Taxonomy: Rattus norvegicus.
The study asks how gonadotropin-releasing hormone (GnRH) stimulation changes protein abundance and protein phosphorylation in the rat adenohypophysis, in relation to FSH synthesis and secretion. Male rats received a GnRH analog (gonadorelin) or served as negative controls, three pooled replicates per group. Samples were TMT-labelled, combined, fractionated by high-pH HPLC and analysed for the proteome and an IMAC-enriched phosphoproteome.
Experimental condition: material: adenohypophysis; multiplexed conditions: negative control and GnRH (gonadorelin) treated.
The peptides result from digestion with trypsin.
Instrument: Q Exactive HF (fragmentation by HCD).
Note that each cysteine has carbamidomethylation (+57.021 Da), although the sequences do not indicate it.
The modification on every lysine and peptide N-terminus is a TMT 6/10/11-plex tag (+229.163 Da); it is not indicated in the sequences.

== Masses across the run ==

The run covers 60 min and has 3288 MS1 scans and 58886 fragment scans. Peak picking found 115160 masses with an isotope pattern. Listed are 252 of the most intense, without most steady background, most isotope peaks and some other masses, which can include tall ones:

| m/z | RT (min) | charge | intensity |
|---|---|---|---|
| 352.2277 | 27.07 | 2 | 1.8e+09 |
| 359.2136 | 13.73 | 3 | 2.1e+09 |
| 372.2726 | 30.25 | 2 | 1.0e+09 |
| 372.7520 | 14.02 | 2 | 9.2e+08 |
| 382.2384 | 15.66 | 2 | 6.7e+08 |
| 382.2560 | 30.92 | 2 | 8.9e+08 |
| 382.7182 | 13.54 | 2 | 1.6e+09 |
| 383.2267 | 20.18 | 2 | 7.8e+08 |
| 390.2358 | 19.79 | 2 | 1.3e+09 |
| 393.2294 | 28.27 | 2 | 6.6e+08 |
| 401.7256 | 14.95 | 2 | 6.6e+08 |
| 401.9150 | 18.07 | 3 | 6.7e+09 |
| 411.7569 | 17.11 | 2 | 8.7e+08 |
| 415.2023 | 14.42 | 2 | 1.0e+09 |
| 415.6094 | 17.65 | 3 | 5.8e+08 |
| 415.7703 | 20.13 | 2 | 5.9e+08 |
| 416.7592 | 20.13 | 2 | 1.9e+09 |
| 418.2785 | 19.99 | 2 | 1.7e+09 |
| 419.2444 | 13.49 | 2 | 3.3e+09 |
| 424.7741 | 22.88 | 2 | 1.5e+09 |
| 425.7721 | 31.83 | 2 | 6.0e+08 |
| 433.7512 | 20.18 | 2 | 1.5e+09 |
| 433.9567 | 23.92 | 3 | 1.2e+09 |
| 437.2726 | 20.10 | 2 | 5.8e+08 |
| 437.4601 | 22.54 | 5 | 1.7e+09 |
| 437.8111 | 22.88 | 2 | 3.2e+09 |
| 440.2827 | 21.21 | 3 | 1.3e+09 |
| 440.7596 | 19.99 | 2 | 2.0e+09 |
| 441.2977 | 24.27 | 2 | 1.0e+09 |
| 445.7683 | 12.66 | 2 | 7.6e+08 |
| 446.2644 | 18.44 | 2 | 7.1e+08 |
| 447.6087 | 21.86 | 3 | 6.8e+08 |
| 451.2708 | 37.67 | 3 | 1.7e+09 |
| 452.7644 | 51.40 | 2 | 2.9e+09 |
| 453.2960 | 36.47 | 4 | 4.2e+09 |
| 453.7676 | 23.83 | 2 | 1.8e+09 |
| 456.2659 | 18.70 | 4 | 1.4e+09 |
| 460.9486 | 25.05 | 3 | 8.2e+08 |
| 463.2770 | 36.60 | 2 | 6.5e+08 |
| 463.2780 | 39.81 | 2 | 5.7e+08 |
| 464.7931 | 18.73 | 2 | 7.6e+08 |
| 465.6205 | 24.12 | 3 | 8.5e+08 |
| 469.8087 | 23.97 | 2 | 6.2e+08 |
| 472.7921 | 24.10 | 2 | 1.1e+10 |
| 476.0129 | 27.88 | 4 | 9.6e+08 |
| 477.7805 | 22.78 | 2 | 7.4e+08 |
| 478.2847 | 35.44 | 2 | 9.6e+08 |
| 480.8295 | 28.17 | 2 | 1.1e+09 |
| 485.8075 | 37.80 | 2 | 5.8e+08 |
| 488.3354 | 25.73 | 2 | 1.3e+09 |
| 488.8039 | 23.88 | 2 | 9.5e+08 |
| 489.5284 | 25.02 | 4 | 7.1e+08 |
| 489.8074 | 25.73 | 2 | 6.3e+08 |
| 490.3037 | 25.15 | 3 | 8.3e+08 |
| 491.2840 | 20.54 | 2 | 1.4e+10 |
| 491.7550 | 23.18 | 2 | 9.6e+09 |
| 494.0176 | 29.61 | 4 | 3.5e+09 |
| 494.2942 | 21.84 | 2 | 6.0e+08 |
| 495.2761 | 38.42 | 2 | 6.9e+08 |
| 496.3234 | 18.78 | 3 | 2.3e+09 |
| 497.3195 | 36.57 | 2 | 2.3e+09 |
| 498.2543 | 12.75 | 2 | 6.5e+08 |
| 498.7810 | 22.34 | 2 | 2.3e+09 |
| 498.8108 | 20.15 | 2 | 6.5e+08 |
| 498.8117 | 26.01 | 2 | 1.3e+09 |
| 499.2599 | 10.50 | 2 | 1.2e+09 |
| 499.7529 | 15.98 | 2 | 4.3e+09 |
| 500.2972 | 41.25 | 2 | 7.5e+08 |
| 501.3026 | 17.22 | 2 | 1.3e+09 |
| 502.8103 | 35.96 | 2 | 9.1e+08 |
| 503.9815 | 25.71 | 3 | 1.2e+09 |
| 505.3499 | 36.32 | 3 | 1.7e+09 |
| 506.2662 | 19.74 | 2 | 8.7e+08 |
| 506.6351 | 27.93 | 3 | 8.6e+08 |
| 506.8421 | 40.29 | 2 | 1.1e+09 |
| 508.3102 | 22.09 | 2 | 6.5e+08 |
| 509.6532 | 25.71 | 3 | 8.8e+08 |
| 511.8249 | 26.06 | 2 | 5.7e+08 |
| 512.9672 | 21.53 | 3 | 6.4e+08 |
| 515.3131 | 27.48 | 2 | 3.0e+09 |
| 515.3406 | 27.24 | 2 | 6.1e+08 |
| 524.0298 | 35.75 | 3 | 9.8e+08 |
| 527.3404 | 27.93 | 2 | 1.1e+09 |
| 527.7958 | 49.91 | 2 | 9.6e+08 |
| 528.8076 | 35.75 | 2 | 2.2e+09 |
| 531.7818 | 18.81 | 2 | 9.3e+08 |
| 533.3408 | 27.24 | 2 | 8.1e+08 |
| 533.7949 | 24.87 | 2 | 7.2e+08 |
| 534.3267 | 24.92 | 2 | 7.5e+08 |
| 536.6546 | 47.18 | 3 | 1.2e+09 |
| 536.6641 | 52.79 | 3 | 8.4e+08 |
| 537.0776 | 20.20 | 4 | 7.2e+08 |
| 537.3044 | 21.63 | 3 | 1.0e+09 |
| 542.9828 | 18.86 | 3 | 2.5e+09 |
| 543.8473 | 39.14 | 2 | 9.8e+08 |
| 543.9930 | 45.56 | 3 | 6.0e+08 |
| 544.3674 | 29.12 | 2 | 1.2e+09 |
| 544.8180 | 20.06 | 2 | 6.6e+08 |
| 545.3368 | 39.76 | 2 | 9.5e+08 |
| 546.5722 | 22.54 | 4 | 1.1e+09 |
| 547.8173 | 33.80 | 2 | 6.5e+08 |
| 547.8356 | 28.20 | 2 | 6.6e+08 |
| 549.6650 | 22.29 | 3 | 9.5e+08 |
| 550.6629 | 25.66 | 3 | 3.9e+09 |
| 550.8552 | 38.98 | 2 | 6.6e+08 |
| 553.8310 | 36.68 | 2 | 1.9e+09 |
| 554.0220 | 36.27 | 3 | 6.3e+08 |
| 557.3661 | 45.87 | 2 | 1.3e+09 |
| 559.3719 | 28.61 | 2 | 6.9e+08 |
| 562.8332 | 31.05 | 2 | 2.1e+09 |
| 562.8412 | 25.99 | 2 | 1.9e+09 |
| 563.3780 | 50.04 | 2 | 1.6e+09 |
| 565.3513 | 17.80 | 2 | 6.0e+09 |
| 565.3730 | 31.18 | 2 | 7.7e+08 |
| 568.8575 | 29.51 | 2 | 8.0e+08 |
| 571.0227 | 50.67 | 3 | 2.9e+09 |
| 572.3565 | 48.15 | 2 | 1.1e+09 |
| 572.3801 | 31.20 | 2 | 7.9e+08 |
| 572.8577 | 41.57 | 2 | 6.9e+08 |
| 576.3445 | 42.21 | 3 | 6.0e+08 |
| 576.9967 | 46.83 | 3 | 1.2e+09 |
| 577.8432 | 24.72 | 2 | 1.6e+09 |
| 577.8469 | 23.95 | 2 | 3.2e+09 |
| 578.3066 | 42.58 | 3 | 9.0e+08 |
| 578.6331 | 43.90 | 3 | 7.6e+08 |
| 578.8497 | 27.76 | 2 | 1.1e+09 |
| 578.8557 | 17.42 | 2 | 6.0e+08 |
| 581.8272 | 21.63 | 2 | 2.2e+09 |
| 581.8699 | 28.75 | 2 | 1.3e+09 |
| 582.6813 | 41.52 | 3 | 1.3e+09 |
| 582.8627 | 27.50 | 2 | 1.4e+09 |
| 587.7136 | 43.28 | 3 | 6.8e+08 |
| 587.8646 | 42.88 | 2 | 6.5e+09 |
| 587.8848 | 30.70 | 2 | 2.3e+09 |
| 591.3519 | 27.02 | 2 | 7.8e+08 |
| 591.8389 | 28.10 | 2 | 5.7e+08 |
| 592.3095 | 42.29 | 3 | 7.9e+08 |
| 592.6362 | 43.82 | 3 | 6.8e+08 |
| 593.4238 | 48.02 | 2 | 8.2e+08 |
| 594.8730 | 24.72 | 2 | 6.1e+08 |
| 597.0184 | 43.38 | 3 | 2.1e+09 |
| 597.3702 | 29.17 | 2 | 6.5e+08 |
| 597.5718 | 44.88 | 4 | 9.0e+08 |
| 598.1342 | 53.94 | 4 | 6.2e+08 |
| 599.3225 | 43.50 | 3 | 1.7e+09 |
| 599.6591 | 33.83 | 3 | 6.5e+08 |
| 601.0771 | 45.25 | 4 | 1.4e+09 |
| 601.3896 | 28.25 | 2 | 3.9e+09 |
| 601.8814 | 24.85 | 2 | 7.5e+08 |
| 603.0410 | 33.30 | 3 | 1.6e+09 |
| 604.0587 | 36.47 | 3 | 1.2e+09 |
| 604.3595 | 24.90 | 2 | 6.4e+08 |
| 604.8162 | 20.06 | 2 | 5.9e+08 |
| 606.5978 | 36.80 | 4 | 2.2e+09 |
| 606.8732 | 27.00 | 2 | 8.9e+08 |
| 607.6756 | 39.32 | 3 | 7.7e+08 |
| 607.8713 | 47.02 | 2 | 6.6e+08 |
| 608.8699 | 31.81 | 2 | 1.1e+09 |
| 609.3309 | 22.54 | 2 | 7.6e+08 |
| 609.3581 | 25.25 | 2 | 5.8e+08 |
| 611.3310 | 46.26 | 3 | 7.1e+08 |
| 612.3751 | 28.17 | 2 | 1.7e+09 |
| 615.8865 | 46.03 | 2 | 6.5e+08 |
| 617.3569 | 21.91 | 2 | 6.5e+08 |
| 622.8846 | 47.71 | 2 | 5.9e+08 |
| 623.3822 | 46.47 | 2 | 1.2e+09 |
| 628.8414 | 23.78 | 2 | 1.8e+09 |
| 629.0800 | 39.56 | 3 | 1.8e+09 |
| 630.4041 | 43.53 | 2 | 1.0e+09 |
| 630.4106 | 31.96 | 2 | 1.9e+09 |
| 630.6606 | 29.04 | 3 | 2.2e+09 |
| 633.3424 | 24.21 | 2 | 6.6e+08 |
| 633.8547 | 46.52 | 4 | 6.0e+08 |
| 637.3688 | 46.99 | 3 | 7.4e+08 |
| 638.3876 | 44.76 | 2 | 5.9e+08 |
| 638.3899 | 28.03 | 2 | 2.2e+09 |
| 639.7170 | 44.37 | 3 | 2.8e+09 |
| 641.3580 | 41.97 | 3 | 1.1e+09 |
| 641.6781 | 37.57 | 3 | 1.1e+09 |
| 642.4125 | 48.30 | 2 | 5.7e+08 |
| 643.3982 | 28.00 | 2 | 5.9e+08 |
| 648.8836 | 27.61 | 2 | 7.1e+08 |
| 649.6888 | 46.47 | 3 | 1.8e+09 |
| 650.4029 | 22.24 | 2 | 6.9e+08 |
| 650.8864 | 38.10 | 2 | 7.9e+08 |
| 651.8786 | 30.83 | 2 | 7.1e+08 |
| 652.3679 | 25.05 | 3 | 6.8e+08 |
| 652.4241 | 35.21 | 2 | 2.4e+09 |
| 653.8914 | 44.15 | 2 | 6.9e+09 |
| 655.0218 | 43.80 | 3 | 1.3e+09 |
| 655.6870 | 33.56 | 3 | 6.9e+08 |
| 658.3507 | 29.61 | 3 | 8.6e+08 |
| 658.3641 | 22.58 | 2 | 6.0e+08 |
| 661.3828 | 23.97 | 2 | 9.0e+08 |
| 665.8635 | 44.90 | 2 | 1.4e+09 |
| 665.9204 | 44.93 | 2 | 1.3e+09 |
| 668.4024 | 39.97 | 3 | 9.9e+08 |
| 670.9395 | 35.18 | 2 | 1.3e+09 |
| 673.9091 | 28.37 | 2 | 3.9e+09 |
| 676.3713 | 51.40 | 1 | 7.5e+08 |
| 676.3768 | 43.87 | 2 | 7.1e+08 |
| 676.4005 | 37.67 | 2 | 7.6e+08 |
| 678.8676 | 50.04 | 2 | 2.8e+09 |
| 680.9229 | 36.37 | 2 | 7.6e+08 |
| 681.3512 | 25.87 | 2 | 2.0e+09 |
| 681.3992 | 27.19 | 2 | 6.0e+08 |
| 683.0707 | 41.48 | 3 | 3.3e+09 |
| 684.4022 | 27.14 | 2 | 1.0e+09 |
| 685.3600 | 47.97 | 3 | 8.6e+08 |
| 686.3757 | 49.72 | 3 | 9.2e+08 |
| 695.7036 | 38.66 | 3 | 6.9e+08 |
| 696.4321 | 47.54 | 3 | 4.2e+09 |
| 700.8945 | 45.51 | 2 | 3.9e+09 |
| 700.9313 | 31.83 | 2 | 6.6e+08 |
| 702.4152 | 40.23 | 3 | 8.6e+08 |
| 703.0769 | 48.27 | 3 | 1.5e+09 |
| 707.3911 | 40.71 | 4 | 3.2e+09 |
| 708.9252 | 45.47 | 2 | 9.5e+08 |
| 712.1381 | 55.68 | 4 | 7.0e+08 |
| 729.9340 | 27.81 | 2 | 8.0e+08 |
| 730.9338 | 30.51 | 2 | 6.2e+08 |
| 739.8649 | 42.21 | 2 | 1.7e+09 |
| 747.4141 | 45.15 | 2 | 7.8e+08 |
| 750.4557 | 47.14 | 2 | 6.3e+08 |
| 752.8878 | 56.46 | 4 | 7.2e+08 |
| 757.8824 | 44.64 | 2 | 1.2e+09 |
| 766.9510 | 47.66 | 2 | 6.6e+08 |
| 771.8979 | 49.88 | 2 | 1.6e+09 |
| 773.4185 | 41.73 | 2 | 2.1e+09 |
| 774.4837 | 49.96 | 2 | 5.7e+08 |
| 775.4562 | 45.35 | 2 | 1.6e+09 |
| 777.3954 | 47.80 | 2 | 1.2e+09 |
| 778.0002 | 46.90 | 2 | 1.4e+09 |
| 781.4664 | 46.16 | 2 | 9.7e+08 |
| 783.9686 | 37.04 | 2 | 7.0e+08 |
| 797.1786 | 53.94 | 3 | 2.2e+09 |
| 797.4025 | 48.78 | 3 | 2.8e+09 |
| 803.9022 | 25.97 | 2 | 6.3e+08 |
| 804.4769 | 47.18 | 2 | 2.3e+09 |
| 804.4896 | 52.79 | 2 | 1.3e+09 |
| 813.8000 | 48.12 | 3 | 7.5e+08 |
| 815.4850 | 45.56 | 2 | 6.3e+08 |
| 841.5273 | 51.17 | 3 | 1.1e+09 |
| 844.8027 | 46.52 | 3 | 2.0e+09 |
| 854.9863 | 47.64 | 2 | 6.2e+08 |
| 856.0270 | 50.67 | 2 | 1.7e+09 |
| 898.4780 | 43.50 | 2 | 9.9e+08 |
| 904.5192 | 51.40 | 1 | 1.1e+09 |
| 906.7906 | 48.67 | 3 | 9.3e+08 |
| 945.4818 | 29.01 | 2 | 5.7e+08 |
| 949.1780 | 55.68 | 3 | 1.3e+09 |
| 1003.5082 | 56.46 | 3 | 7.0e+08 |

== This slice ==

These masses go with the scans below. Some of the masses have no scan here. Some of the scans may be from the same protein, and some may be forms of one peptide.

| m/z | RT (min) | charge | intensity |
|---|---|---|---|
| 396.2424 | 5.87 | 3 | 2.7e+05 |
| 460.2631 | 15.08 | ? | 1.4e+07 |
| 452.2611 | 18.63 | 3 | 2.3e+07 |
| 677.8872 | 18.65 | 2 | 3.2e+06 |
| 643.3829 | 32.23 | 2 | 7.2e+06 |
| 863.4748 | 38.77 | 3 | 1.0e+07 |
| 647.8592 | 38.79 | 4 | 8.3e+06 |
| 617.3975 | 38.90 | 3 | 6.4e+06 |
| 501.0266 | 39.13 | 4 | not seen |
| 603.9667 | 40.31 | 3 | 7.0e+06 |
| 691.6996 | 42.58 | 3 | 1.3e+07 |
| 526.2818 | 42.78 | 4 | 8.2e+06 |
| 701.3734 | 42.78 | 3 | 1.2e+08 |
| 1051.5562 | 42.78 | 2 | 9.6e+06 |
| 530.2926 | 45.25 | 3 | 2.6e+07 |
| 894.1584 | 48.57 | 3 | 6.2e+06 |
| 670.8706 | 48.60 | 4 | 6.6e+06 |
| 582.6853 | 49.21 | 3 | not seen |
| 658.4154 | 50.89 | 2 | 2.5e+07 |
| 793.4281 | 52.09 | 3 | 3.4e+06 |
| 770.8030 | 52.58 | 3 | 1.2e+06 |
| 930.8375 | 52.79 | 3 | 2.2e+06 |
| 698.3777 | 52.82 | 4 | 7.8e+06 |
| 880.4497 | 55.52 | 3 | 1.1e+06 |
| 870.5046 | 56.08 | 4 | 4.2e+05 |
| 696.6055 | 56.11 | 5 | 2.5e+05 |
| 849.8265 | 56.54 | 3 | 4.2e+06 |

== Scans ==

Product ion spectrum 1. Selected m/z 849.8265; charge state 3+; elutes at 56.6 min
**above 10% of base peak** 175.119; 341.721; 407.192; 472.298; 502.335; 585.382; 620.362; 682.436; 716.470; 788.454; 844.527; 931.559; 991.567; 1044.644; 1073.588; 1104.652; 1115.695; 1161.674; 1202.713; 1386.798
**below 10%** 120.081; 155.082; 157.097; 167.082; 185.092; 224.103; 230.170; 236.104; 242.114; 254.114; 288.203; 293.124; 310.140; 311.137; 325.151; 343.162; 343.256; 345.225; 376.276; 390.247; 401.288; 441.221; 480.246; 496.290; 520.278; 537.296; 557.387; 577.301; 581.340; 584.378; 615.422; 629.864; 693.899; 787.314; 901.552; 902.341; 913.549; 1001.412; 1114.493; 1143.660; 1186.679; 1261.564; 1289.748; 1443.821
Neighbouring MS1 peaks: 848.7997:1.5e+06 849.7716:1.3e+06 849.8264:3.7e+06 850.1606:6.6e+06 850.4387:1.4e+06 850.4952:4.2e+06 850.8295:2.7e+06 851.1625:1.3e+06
Peptide: IELPPPDLGPSSALSQTLTLLR
ID confidence: very high, 99%
Marked peaks:
ion	m/z
internal GP	155.082
internal PS-CO	157.097
internal PS-H2O	167.082
y1	175.119
internal PS	185.092
internal GPS-H2O	224.103
intact tag	230.170
internal GPS	242.114
y2	288.203
internal PPD	310.140
internal PSSA	343.162
b1	343.256
y3	401.288
internal PPPD	407.192
b2	472.298
internal PPDLG	480.246
y4	502.335
internal PPPDL	520.278
a3	557.387
internal PPPDLG	577.301
b3	585.382
y5	615.422
b4	682.436
y13(2+)	693.899
y6	716.470
y7	844.527
y8-H2O	913.549
y8	931.559
b7	991.567
y9	1044.644
b8	1104.652
b9-H2O	1143.660
b9	1161.674
y11	1202.713
y12	1289.748
y13	1386.798
y14	1443.821

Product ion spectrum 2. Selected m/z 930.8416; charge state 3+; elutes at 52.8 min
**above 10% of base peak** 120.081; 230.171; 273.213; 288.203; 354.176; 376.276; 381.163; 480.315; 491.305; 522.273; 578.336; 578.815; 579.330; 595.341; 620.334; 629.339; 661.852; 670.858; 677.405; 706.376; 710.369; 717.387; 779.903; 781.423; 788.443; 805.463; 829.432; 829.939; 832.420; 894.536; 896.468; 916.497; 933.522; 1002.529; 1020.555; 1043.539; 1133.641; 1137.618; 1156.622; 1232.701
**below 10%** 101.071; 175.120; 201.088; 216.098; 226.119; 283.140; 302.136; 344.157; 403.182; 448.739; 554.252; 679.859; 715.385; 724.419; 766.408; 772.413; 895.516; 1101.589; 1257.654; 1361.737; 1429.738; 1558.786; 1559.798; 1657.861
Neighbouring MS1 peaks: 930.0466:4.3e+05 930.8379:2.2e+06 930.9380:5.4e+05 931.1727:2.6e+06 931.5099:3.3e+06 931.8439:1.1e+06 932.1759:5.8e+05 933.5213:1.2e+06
Peptide: HIN(+0.98)DSVFLTTAEVISQQVSDK
ID confidence: very high, 99%
Marked peaks:
ion	m/z
imm(Q)	101.071
imm(F)	120.081
internal AE	201.088
internal SQ	216.098
intact tag	230.171
internal DSV	302.136
internal SQQ	344.157
y1	376.276
internal TTAE	403.182
b6(2+)	448.739
b2	480.315
y2	491.305
b7(2+)	522.273
y3	578.336
b8(2+)	578.815
b3	595.341
b9-H2O(2+)	620.334
b9(2+)	629.339
b10-H2O(2+)	670.858
y4	677.405
b10(2+)	679.859
b11-H2O(2+)	706.376
b4	710.369
b11(2+)	715.385
b12(2+)	779.903
y5-NH3	788.443
y5	805.463
b13(2+)	829.432
b13(2+) 13C	829.939
b6	896.468
y6-NH3	916.497
y6	933.522
y7	1020.555
b7	1043.539
y8	1133.641
b8	1156.622
y9	1232.701
b12	1558.786
b12 13C	1559.798
b13	1657.861

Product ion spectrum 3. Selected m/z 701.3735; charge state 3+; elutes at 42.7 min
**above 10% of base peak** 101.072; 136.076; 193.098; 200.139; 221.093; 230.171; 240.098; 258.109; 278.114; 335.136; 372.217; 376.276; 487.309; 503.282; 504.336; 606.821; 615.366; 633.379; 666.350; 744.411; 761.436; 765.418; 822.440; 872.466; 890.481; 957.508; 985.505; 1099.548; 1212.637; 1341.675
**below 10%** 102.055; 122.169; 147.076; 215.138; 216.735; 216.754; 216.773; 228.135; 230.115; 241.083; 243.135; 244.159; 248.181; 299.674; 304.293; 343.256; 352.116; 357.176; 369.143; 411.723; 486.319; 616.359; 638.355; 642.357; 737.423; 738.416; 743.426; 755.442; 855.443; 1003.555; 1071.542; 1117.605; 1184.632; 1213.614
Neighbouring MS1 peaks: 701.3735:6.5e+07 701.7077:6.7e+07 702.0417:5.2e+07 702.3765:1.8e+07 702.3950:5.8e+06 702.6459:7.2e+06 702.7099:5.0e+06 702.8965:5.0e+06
Peptide: LCYVGYNIEQEQK
ID confidence: very high, 99%
Marked peaks:
ion	m/z
imm(Q)	101.072
imm(E)	102.055
imm(Y)	136.076
internal GY-CO	193.098
internal NI-CO	200.139
internal IE-CO	215.138
internal GY	221.093
internal NI	228.135
internal EQ-CO	230.115
intact tag	230.171
internal EQ-H2O	240.098
internal IE	243.135
y2-NH3(2+)	244.159
internal EQ	258.109
internal YN	278.114
internal GYN	335.136
b1	343.256
internal NIE	357.176
y4-H2O(2+)	372.217
y1	376.276
y2-NH3	487.309
b2	503.282
y2	504.336
y3-H2O	615.366
y3	633.379
a3	638.355
b3	666.350
a4	737.423
y4-H2O	743.426
y4-NH3	744.411
y4	761.436
b4	765.418
b5	822.440
y5-H2O	872.466
y5	890.481
a6	957.508
b6	985.505
y6	1003.555
b7	1099.548
y7	1117.605
a8	1184.632
b8	1212.637
b9	1341.675

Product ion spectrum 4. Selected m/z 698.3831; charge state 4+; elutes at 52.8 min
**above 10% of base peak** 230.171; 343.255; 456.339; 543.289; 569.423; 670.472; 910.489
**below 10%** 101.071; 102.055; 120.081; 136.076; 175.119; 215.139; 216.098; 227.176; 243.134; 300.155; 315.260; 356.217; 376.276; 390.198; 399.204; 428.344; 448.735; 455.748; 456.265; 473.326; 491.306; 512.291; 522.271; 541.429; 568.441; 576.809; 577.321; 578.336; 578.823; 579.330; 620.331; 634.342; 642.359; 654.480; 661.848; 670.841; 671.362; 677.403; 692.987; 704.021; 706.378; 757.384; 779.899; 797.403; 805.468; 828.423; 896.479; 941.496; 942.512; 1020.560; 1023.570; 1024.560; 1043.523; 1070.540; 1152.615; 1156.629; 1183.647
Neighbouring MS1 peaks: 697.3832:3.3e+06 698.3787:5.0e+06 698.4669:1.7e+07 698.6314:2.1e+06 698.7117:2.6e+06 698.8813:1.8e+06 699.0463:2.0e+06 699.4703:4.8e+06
Same neutral mass as scan 2, in a different charge state and at about the same time. Recurring here: that scan's b8(2+), b12(2+), y1, y2, y3, y4, y5 and y7.
Peptide: HIN(+0.98)DSVFLTTAEVISQQVSDK
ID confidence: high, 85%
Marked peaks:
ion	m/z
imm(Q)	101.071
imm(E)	102.055
imm(F)	120.081
intact tag	230.171
y1	376.276
b5-H2O(2+)	390.198
b5(2+)	399.204
b6(2+)	448.735
y2	491.306
b7(2+)	522.271
b3-H2O	577.321
y3	578.336
b8(2+)	578.823
b9-H2O(2+)	620.331
y4	677.403
b11-H2O(2+)	706.378
b12(2+)	779.899
b5	797.403
y5	805.468
b6	896.479
y7	1020.560
b7	1043.523
b8	1156.629

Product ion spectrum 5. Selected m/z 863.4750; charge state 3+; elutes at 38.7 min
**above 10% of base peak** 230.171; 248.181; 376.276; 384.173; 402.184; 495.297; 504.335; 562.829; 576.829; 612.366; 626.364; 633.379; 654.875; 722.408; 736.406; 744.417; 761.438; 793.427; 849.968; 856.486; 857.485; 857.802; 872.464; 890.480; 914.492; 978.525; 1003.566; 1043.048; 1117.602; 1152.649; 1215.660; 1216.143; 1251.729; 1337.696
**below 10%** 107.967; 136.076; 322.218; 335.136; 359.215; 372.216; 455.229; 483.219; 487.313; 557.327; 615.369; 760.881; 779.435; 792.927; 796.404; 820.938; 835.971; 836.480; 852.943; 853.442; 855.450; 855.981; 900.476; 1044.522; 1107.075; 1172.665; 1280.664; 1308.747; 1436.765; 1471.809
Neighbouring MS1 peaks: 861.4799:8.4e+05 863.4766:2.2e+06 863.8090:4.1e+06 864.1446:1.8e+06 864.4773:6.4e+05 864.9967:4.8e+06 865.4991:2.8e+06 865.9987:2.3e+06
Compared with scan 3, this peptide measures about 486.30 Da heavier. The peaks in common include that scan's y1, y2, y3, y4, y5, y6 and y7. Shifted by that mass: scan 3's b3 to 1152.649 (b5 here), b4 to 1251.729 (b6 here), b5 to 1308.747 (b7 here), b6 to 1471.809 (b8 here).
Peptide: EKLCYVGYNIEQEQK
ID confidence: very high, 99%
Marked peaks:
ion	m/z
imm(Y)	136.076
intact tag	230.171
internal GYN	335.136
b1	359.215
y4-H2O(2+)	372.216
y1	376.276
y2-NH3	487.313
b4(2+)	495.297
y2	504.335
b5(2+)	576.829
y3-H2O	615.369
b6(2+)	626.364
y3	633.379
b7(2+)	654.875
b8(2+)	736.406
y4-NH3	744.417
y4	761.438
b9(2+)	793.427
b10(2+)	849.968
precursor-NH3(3+)	857.802
y5-H2O	872.464
y5	890.480
b11(2+)	914.492
b12(2+)	978.525
y6	1003.566
b13(2+)	1043.048
b14(2+)	1107.075
y7	1117.602
b5	1152.649
b6	1251.729
y8	1280.664
b7	1308.747
y9	1337.696
y10	1436.765
b8	1471.809

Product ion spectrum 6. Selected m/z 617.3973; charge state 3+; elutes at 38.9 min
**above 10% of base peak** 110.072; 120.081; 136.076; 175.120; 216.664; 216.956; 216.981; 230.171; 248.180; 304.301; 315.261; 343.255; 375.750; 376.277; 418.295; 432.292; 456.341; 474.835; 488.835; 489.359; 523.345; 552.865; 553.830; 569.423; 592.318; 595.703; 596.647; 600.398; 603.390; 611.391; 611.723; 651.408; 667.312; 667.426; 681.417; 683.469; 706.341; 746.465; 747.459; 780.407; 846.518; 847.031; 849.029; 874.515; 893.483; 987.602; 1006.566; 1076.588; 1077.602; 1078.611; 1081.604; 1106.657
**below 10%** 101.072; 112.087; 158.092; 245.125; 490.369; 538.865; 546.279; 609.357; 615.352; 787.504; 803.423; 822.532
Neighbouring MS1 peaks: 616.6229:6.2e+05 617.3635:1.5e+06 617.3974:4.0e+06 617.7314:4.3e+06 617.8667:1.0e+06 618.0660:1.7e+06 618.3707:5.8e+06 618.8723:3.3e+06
Peptide: KYLLQEQLK
ID confidence: very high, 99%
Marked peaks:
ion	m/z
imm(Q)	101.072
imm(Y)	136.076
intact tag	230.171
b2(2+)	375.750
y1	376.277
b3(2+)	432.292
b4(2+)	488.835
y2	489.359
b5(2+)	552.865
y3-NH3	600.398
precursor-H2O(3+)	611.391
precursor-NH3(3+)	611.723
b7(2+)	681.417
y4	746.465
y5	874.515
y6	987.602
Probable second peptide in the scan: ILLGGYQSR (2+, m/z 618.37): y1 175.120, b2 456.341, b3 569.423, b5 683.469, y7 780.407, y8 893.483

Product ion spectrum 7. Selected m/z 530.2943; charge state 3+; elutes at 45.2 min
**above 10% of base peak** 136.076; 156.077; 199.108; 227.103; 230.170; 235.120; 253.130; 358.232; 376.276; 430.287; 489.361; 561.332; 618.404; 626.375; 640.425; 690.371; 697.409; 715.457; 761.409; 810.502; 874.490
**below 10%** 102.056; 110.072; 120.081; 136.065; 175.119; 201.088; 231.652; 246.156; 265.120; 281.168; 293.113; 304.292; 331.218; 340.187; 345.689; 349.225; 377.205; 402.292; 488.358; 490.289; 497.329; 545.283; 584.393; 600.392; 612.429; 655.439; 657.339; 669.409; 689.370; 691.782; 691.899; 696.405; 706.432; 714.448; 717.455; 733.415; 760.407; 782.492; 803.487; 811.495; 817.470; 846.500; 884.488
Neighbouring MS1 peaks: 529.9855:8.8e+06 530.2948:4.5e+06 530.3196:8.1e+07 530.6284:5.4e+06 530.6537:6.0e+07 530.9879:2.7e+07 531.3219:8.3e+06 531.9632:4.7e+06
Peptide: no reliable match
Some peaks fit a peptide that may have been co-isolated: M(+15.99)IAEAIPELK (3+, m/z 530.32): y1 376.276, y2 489.361, b2 490.289, y3 618.404, b4 690.371, y4 715.457, b5 761.409, b6 874.490

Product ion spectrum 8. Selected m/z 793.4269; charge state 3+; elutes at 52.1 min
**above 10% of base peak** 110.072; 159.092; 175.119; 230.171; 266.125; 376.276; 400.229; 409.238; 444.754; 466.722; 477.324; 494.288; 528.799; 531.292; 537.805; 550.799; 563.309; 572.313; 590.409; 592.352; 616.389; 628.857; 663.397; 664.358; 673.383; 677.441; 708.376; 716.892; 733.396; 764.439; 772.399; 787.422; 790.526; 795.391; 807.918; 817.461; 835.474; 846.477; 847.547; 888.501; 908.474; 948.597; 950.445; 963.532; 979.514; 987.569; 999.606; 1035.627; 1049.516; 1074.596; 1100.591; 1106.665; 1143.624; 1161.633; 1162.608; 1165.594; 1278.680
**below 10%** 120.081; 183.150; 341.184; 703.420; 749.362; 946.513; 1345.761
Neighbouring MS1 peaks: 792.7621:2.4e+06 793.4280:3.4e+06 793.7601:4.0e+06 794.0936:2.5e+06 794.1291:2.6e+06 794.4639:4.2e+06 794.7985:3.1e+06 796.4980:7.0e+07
Peptide: YVGDMLAWLHQATASEK
ID confidence: very high, 99%
Marked peaks:
ion	m/z
imm(H)	110.072
imm(W)	159.092
intact tag	230.171
y1	376.276
y6-H2O(2+)	409.238
y8(2+)	550.799
y3	592.352
b4	664.358
b10(2+)	708.376
y5	764.439
b11(2+)	772.399
precursor-H2O(3+)	787.422
b5	795.391
b12(2+)	807.918
y6-H2O	817.461
y6	835.474
b6	908.474
y7-NH3	946.513
y7	963.532
b7	979.514
y8	1100.591
b8	1165.594
b9	1278.680
Probable second peptide in the scan: ATTLSNAVSSLASTGLSLTK (3+, m/z 794.13): y2 477.324, y3 590.409, b4 616.389, y4 677.441, b5 703.420, y5 790.526, y6 847.547, b7 888.501, y7 948.597, b8 987.569, y8 1035.627, b9 1074.596, y9 1106.665, b10 1161.633, b12 1345.761

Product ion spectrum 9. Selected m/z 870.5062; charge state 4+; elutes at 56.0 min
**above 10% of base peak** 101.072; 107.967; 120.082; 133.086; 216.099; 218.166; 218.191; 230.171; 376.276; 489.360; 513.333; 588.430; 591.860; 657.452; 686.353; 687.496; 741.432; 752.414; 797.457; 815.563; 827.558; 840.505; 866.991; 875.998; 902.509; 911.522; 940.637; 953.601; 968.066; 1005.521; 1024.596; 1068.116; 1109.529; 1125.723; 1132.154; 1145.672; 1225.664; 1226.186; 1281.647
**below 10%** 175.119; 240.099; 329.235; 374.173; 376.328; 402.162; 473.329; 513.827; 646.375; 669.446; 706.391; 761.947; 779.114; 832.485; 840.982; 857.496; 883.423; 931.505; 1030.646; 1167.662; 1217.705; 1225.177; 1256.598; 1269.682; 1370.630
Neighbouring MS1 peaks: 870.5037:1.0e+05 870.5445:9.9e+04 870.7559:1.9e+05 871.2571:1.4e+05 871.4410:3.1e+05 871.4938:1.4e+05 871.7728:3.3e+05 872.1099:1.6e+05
Peptide: SPASIEVLRPLEAASAILSQADSQQVVLK
ID confidence: very high, 98%
Marked peaks:
ion	m/z
imm(Q)	101.072
internal SQ	216.099
intact tag	230.171
y1	376.276
internal SQAD	402.162
y2	489.360
y3	588.430
b9(2+)	591.860
y4	687.496
y5	815.563
b14(2+)	832.485
b15-H2O(2+)	866.991
b15(2+)	875.998
b16-H2O(2+)	902.509
b16(2+)	911.522
b17(2+)	968.066
b18(2+)	1024.596
y7	1030.646
b19(2+)	1068.116
b20(2+)	1132.154
y8	1145.672
b21(2+)	1167.662
b22(2+)	1225.177

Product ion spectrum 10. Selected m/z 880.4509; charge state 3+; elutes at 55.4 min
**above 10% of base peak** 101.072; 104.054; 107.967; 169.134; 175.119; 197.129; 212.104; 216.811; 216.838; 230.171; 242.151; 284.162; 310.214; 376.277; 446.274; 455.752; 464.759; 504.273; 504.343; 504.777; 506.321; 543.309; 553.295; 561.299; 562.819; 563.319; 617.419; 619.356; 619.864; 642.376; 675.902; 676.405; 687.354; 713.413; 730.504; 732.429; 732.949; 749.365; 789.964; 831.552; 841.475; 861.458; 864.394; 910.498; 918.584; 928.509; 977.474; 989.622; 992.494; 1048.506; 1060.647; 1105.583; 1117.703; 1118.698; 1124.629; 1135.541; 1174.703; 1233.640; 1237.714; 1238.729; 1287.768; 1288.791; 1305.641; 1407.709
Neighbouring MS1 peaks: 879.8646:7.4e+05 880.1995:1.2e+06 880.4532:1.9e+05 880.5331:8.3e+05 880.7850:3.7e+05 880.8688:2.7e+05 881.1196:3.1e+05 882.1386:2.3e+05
Peptide: IYPEEMIQTGISAIDGMN(+0.98)SIAR
ID confidence: very high, 99%
Marked peaks:
ion	m/z
imm(Q)	101.072
imm(M)	104.054
y1	175.119
intact tag	230.171
y4	446.274
b2	506.321
y5	561.299
y7	749.365
b5	861.458
y8	864.394
y9	977.474
b6	992.494
y10	1048.506
b7	1105.583
y11	1135.541
b8	1233.640
y13	1305.641

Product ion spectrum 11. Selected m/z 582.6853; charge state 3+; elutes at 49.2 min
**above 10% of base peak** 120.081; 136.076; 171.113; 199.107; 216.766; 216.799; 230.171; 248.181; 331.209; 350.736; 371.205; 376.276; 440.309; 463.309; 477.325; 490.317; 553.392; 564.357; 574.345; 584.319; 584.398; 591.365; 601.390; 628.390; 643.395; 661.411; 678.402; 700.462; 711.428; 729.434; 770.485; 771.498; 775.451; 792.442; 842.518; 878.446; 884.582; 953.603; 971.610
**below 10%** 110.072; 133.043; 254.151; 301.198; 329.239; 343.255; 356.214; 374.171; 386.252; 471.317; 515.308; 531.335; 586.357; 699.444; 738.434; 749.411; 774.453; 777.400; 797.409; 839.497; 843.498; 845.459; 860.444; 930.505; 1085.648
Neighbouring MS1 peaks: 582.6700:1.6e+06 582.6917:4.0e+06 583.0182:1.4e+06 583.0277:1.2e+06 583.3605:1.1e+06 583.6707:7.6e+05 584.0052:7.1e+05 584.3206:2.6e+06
Peptide: PIIFALSNPTSK
ID confidence: high, 90%
Marked peaks:
ion	m/z
imm(F)	120.081
internal PT-CO	171.113
internal PT	199.107
intact tag	230.171
y4(2+)	331.209
y1	376.276
b2	440.309
y2	463.309
b3	553.392
y3	564.357
y4-H2O	643.395
y4	661.411
b4	700.462
b5	771.498
y5	775.451
y6-NH3	845.459
b6	884.582
b7-H2O	953.603
b7	971.610
b8	1085.648

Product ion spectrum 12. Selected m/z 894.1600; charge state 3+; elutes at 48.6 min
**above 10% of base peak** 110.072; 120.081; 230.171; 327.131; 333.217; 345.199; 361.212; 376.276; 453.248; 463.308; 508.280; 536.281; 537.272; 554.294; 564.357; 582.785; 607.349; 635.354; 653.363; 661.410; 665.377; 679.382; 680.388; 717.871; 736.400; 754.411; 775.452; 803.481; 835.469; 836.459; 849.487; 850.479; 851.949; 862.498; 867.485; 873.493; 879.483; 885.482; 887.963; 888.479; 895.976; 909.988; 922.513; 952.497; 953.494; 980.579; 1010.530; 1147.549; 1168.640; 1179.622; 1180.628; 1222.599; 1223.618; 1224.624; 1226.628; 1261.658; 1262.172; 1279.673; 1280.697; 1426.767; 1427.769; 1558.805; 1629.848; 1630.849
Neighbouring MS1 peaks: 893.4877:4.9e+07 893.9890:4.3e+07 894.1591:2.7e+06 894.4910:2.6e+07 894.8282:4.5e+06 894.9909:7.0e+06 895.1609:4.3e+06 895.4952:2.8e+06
Against scan 11, the neutral mass is about 934.42 Da heavier. Recurring here: scan 11's y1, y2, y3, y4 and y5.
Peptide: DMAAFNERPIIFALSNPTSK
ID confidence: high, 90%
Marked peaks:
ion	m/z
imm(F)	120.081
intact tag	230.171
b1	345.199
y1	376.276
y2	463.308
y3	564.357
b8(2+)	582.785
y4	661.410
y5	775.452
y6	862.498
precursor-NH3(3+)	888.479
b14(2+)	909.988
b15(2+)	953.494
b16(2+)	1010.530
b8-NH3	1147.549
y19(2+)	1168.640
Probable second peptide in the scan: MFVGGLSWDTSK (2+, m/z 893.49): b2 508.280, b3 607.349, y4 679.382, y6 952.497, y9 1179.622

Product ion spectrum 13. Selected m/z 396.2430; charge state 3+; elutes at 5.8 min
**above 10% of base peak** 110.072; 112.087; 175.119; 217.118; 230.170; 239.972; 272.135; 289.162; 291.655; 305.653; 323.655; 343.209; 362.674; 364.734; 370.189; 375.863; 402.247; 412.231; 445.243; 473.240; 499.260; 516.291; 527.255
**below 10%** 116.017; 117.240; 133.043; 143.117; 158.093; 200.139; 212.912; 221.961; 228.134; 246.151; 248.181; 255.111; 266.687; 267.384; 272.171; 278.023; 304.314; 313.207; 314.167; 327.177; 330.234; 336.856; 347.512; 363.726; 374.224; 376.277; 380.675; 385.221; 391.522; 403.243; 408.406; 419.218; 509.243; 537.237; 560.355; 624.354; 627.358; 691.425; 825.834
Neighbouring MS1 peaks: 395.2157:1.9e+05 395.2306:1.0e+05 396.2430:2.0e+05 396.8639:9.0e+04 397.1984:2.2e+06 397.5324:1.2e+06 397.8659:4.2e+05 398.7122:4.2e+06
Peptide: not identified

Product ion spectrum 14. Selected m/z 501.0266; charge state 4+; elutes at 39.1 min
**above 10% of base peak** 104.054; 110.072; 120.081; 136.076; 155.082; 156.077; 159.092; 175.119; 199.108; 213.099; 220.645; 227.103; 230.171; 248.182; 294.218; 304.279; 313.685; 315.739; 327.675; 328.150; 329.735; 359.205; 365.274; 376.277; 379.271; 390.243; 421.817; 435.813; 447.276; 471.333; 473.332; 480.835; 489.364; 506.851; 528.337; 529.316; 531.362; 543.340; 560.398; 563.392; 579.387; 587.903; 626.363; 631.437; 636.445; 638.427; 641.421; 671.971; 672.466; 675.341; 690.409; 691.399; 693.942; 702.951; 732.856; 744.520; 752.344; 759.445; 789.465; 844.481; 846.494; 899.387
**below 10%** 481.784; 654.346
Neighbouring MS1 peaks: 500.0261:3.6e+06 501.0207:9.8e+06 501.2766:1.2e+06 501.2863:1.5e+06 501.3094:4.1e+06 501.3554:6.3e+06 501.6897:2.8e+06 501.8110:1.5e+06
Peptide: HIVLSGGSTMYPGLPSR
ID confidence: high, 90%
Marked peaks:
ion	m/z
imm(M)	104.054
imm(H)	110.072
imm(Y)	136.076
y1	175.119
intact tag	230.171
y6(2+)	313.685
y3	359.205
b7(2+)	447.276
b8-H2O(2+)	481.784
y5	529.316
b3	579.387
y6	626.363

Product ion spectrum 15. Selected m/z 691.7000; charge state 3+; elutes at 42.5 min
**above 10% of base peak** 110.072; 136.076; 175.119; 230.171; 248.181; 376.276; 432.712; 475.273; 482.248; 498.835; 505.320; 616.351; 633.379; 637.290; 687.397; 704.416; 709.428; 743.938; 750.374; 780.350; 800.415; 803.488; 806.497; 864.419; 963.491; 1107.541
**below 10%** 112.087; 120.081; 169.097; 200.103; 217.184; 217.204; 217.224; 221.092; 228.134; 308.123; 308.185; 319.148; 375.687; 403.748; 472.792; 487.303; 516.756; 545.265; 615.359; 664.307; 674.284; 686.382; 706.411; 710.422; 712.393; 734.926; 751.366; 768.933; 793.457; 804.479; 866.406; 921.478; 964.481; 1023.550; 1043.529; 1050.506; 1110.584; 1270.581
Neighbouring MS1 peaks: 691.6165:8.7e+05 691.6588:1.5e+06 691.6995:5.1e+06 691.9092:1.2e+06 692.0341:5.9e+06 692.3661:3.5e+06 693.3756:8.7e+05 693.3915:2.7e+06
Peptide: M(+15.99)EMINVSGYVAQEK
ID confidence: low, 60%
Alternative assignments: MEM(+15.99)INVSGYVAQEK [very low, 35%]
Marked peaks for the first candidate:
ion	m/z
imm(Y)	136.076
internal AQ	200.103
internal GY	221.092
internal IN	228.134
intact tag	230.171
internal SGY	308.123
y3-H2O(2+)	308.185
y1	376.276
y2-H2O	487.303
y2	505.320
y3-NH3	616.351
y3	633.379
b3	637.290
y4-NH3	687.397
y4	704.416
b4	750.374
b5-CH4SO	800.415
y5	803.488
b5	864.419
b6	963.491
b7	1050.506
b8	1107.541

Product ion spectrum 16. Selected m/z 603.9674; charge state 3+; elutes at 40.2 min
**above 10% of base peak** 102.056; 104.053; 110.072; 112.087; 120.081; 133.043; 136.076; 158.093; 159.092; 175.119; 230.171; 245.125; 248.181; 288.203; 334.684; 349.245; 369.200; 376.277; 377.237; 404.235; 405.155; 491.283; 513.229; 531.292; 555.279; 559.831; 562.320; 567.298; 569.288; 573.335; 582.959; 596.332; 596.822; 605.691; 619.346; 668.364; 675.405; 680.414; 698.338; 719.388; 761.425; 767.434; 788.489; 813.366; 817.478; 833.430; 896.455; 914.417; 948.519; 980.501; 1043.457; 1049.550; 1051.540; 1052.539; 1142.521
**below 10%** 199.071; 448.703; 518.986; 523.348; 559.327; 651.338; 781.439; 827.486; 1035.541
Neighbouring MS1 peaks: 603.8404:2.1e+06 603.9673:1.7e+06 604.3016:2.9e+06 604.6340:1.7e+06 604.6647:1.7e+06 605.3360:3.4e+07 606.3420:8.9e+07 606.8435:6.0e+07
Peptide: SSYMDTEVLWGHR
ID confidence: very high, 99%
Marked peaks:
ion	m/z
imm(E)	102.056
imm(M)	104.053
imm(H)	110.072
imm(R-NH3)	112.087
imm(Y)	136.076
y1-NH3	158.093
imm(W)	159.092
y1	175.119
intact tag	230.171
y5(2+)	334.684
y3	369.200
b2	404.235
y4	555.279
b3	567.298
y5-NH3	651.338
y5	668.364
b4	698.338
y6	767.434
b5	813.366
b6	914.417
y8-NH3	980.501
b7	1043.457
b8	1142.521

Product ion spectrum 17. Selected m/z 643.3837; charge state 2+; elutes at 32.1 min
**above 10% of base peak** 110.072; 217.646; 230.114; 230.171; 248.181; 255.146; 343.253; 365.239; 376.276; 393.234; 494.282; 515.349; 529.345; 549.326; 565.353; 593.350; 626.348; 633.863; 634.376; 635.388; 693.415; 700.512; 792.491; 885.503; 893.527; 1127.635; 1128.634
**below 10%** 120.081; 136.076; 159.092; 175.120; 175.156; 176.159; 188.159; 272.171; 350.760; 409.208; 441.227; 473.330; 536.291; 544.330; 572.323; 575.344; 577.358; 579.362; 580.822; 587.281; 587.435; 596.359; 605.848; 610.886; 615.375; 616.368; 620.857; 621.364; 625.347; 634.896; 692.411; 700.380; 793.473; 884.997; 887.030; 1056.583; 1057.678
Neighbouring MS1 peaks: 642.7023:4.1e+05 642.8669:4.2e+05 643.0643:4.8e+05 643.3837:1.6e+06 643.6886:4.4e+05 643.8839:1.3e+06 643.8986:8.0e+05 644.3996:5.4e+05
Peptide: YTVPGYK
ID confidence: very high, 98%
Marked peaks:
ion	m/z
imm(Y)	136.076
intact tag	230.171
a1	365.239
y1	376.276
b1	393.234
b2	494.282
a3	565.353
b3-H2O	575.344
b3	593.350
y3	596.359
precursor-H2O(2+)	634.376
y4	693.415
y6	893.527

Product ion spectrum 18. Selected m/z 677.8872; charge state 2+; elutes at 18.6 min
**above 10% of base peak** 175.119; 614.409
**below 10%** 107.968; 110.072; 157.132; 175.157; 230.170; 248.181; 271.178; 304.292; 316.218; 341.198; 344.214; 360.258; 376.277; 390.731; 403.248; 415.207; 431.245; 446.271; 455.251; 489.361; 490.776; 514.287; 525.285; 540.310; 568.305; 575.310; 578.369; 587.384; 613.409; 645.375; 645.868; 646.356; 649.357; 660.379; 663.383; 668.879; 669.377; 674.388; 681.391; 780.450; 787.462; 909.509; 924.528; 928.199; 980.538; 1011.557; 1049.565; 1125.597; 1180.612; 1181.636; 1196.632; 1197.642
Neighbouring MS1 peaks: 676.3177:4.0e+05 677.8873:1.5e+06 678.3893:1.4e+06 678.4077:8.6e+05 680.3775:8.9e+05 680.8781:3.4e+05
Peptide: NSHIVEASIR
ID confidence: very high, 99%
Marked peaks:
ion	m/z
imm(H)	110.072
y1	175.119
intact tag	230.170
y2-NH3	271.178
a1	316.218
b1	344.214
b5(2+)	390.731
a2	403.248
b2	431.245
y4	446.271
b6(2+)	455.251
b7(2+)	490.776
b8-H2O(2+)	525.285
a3	540.310
b3	568.305
y5	575.310
b4-H2O	663.383
precursor-H2O(2+)	668.879
precursor-NH3(2+)	669.377
y6	674.388
b4	681.391
b5	780.450
y7	787.462
b6	909.509
y8	924.528
b7	980.538
y9	1011.557
b8-H2O	1049.565

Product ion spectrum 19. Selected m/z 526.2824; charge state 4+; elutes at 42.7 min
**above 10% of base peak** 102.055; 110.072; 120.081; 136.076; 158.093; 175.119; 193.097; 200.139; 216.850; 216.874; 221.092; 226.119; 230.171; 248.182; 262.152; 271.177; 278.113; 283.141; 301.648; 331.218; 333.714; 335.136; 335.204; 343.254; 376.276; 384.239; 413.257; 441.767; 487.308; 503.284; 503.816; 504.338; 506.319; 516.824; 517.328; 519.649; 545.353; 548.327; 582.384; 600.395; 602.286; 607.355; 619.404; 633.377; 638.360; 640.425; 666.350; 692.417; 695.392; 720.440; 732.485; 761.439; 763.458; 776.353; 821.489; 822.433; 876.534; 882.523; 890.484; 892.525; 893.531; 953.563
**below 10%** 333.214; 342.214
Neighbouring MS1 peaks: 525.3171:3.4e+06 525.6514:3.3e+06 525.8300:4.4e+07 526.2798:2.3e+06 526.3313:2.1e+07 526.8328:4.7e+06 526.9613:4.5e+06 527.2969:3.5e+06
The same neutral mass as scan 3, at another charge and at about the same time. The peaks in common include scan 3's b2, b3, b5, y1, y2, y3, y4 and y5.
Peptide: LCYVGYNIEQEQK
ID confidence: very high, 99%
Marked peaks:
ion	m/z
imm(E)	102.055
imm(Y)	136.076
intact tag	230.171
internal GYN	335.136
b1	343.254
y1	376.276
y2-NH3	487.308
b2	503.284
y2	504.338
y3	633.377
a3	638.360
b3	666.350
y4	761.439
b5	822.433
y5	890.484
Probable second peptide in the scan: YLLLASSPQDSR (3+, m/z 526.96): y1 175.119, y2 262.152, b2 506.319, y5 602.286, b3 619.404, b4 732.485, y7 776.353

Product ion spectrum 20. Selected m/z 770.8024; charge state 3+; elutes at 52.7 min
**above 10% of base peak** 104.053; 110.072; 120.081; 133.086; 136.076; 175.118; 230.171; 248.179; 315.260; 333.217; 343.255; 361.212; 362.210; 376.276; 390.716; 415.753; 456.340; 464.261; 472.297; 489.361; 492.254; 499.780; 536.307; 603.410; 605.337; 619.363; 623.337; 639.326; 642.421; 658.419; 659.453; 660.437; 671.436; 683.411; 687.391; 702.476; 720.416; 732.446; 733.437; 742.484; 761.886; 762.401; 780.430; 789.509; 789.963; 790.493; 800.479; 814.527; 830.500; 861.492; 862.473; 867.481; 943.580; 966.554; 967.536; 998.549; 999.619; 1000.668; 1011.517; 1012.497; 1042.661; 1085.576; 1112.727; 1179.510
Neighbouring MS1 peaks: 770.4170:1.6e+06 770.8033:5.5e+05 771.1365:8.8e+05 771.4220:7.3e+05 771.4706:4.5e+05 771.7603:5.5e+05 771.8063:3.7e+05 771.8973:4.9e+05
Peptide: LFLVSPLIISHEINEK
ID confidence: high, 95%
Marked peaks:
ion	m/z
imm(H)	110.072
imm(F)	120.081
intact tag	230.171
a1	315.260
b1	343.255
y1	376.276
y6(2+)	499.780
b3	603.410
y3	619.363
b4	702.476
y4	732.446
b5	789.509
y5	861.492
y6	998.549
y7	1085.576
b8	1112.727

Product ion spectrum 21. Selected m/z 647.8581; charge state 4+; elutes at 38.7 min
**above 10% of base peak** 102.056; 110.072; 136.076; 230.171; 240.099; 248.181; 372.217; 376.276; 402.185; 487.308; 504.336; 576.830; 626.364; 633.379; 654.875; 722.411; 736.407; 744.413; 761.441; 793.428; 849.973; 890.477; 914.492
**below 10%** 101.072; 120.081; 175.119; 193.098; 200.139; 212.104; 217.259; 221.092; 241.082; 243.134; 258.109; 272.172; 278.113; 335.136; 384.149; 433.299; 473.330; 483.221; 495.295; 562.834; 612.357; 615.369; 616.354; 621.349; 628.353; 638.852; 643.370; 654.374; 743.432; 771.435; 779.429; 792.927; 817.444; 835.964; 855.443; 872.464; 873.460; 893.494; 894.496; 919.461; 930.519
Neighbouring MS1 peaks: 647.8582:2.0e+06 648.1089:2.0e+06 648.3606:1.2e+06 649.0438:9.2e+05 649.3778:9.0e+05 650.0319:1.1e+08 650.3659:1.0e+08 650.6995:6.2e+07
Same neutral mass as scan 5, at another charge and at about the same time. The peaks in common include scan 5's b9(2+), b10(2+), b11(2+), y1, y2, y3, y4 and y5.
Peptide: EKLCYVGYNIEQEQK
ID confidence: very high, 99%
Marked peaks:
ion	m/z
imm(Q)	101.072
imm(E)	102.056
imm(Y)	136.076
internal GY-CO	193.098
internal GY	221.092
intact tag	230.171
internal EQ-H2O	240.099
internal IE	243.134
internal EQ	258.109
internal YN	278.113
internal GYN	335.136
y4-H2O(2+)	372.217
y1	376.276
y2-NH3	487.308
b4(2+)	495.295
y2	504.336
b5(2+)	576.830
y3-H2O	615.369
y3-NH3	616.354
b6(2+)	626.364
y3	633.379
b7(2+)	654.875
b8(2+)	736.407
y4-H2O	743.432
y4-NH3	744.413
y4	761.441
b9(2+)	793.428
b10(2+)	849.973
y5-H2O	872.464
y5-NH3	873.460
y5	890.477
b11(2+)	914.492

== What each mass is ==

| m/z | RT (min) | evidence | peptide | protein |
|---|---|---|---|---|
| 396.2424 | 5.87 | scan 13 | unknown | - |
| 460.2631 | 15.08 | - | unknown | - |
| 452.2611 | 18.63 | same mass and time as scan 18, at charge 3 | NSHIVEASIR | Kcnj5 (or a close relative) |
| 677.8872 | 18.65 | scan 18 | NSHIVEASIR | Kcnj5 (or a close relative) |
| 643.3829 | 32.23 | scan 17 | YTVPGYK | Gnl3 |
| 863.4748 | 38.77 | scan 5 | EKLCYVGYNIEQEQK | Actr2 |
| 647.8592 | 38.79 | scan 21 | EKLCYVGYNIEQEQK | Actr2 |
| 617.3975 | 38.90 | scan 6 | KYLLQEQLK | Lonp1 |
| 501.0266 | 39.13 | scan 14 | HIVLSGGSTMYPGLPSR | Actr2 |
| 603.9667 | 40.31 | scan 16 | SSYMDTEVLWGHR | Kcnj5 |
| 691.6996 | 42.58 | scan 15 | M(+15.99)EMINVSGYVAQEK (site uncertain) | Lonp1 |
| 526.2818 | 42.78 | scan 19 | LCYVGYNIEQEQK | Actr2 |
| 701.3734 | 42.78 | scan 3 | LCYVGYNIEQEQK | Actr2 |
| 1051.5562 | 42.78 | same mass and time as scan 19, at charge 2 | LCYVGYNIEQEQK | Actr2 |
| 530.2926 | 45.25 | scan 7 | unknown | - |
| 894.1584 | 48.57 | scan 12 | DMAAFNERPIIFALSNPTSK | Me1 |
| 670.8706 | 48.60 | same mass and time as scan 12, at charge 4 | DMAAFNERPIIFALSNPTSK | Me1 |
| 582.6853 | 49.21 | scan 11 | PIIFALSNPTSK | Me1 |
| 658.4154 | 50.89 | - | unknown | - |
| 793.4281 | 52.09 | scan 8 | YVGDMLAWLHQATASEK | Cog6 |
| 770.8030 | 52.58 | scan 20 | LFLVSPLIISHEINEK | Kcnj5 |
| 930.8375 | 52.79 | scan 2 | HIN(+0.98)DSVFLTTAEVISQQVSDK | Me1 |
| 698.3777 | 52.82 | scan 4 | HIN(+0.98)DSVFLTTAEVISQQVSDK | Me1 |
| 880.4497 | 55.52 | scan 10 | IYPEEMIQTGISAIDGMN(+0.98)SIAR | Atp6v1b2 |
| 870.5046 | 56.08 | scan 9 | SPASIEVLRPLEAASAILSQADSQQVVLK | Gnl3 |
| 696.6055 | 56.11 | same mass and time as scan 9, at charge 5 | SPASIEVLRPLEAASAILSQADSQQVVLK | Gnl3 |
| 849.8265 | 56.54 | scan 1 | IELPPPDLGPSSALSQTLTLLR | Cog6 |

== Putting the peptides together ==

- Scans 1 and 8: 2 peptides of Conserved oligomeric Golgi complex subunit 6 (Cog6, Q68FP9). These scans cover residues 307-323 and 429-450 of its 657 residues.
- Scans 2, 4, 11 and 12: 3 peptides of NADP-dependent malic enzyme (Me1, P13697). These scans cover residues 393-412 and 472-492 of its 572 residues.
- Scans 3, 5, 14, 19 and 21: 3 peptides of Actin-related protein 2 (Actr2, Q5M7U6). These scans cover residues 218-232 and 300-316 of its 394 residues.
- Scans 6 and 15: 2 peptides of Lon protease homolog, mitochondrial (Lonp1, Q924S5). These scans cover residues 383-391 and 643-656 of its 950 residues.
- Scans 9 and 17: 2 peptides of Guanine nucleotide-binding protein-like 3 (Gnl3, Q811S9). These scans cover residues 319-354 of its 538 residues.
- Scans 16, 18 and 20: 3 peptides of G protein-activated inward rectifier potassium channel 4 (Kcnj5, P48548). These scans cover residues 226-235, 268-283 and 320-332 of its 419 residues. 1 of the peptides could also come from a close relative.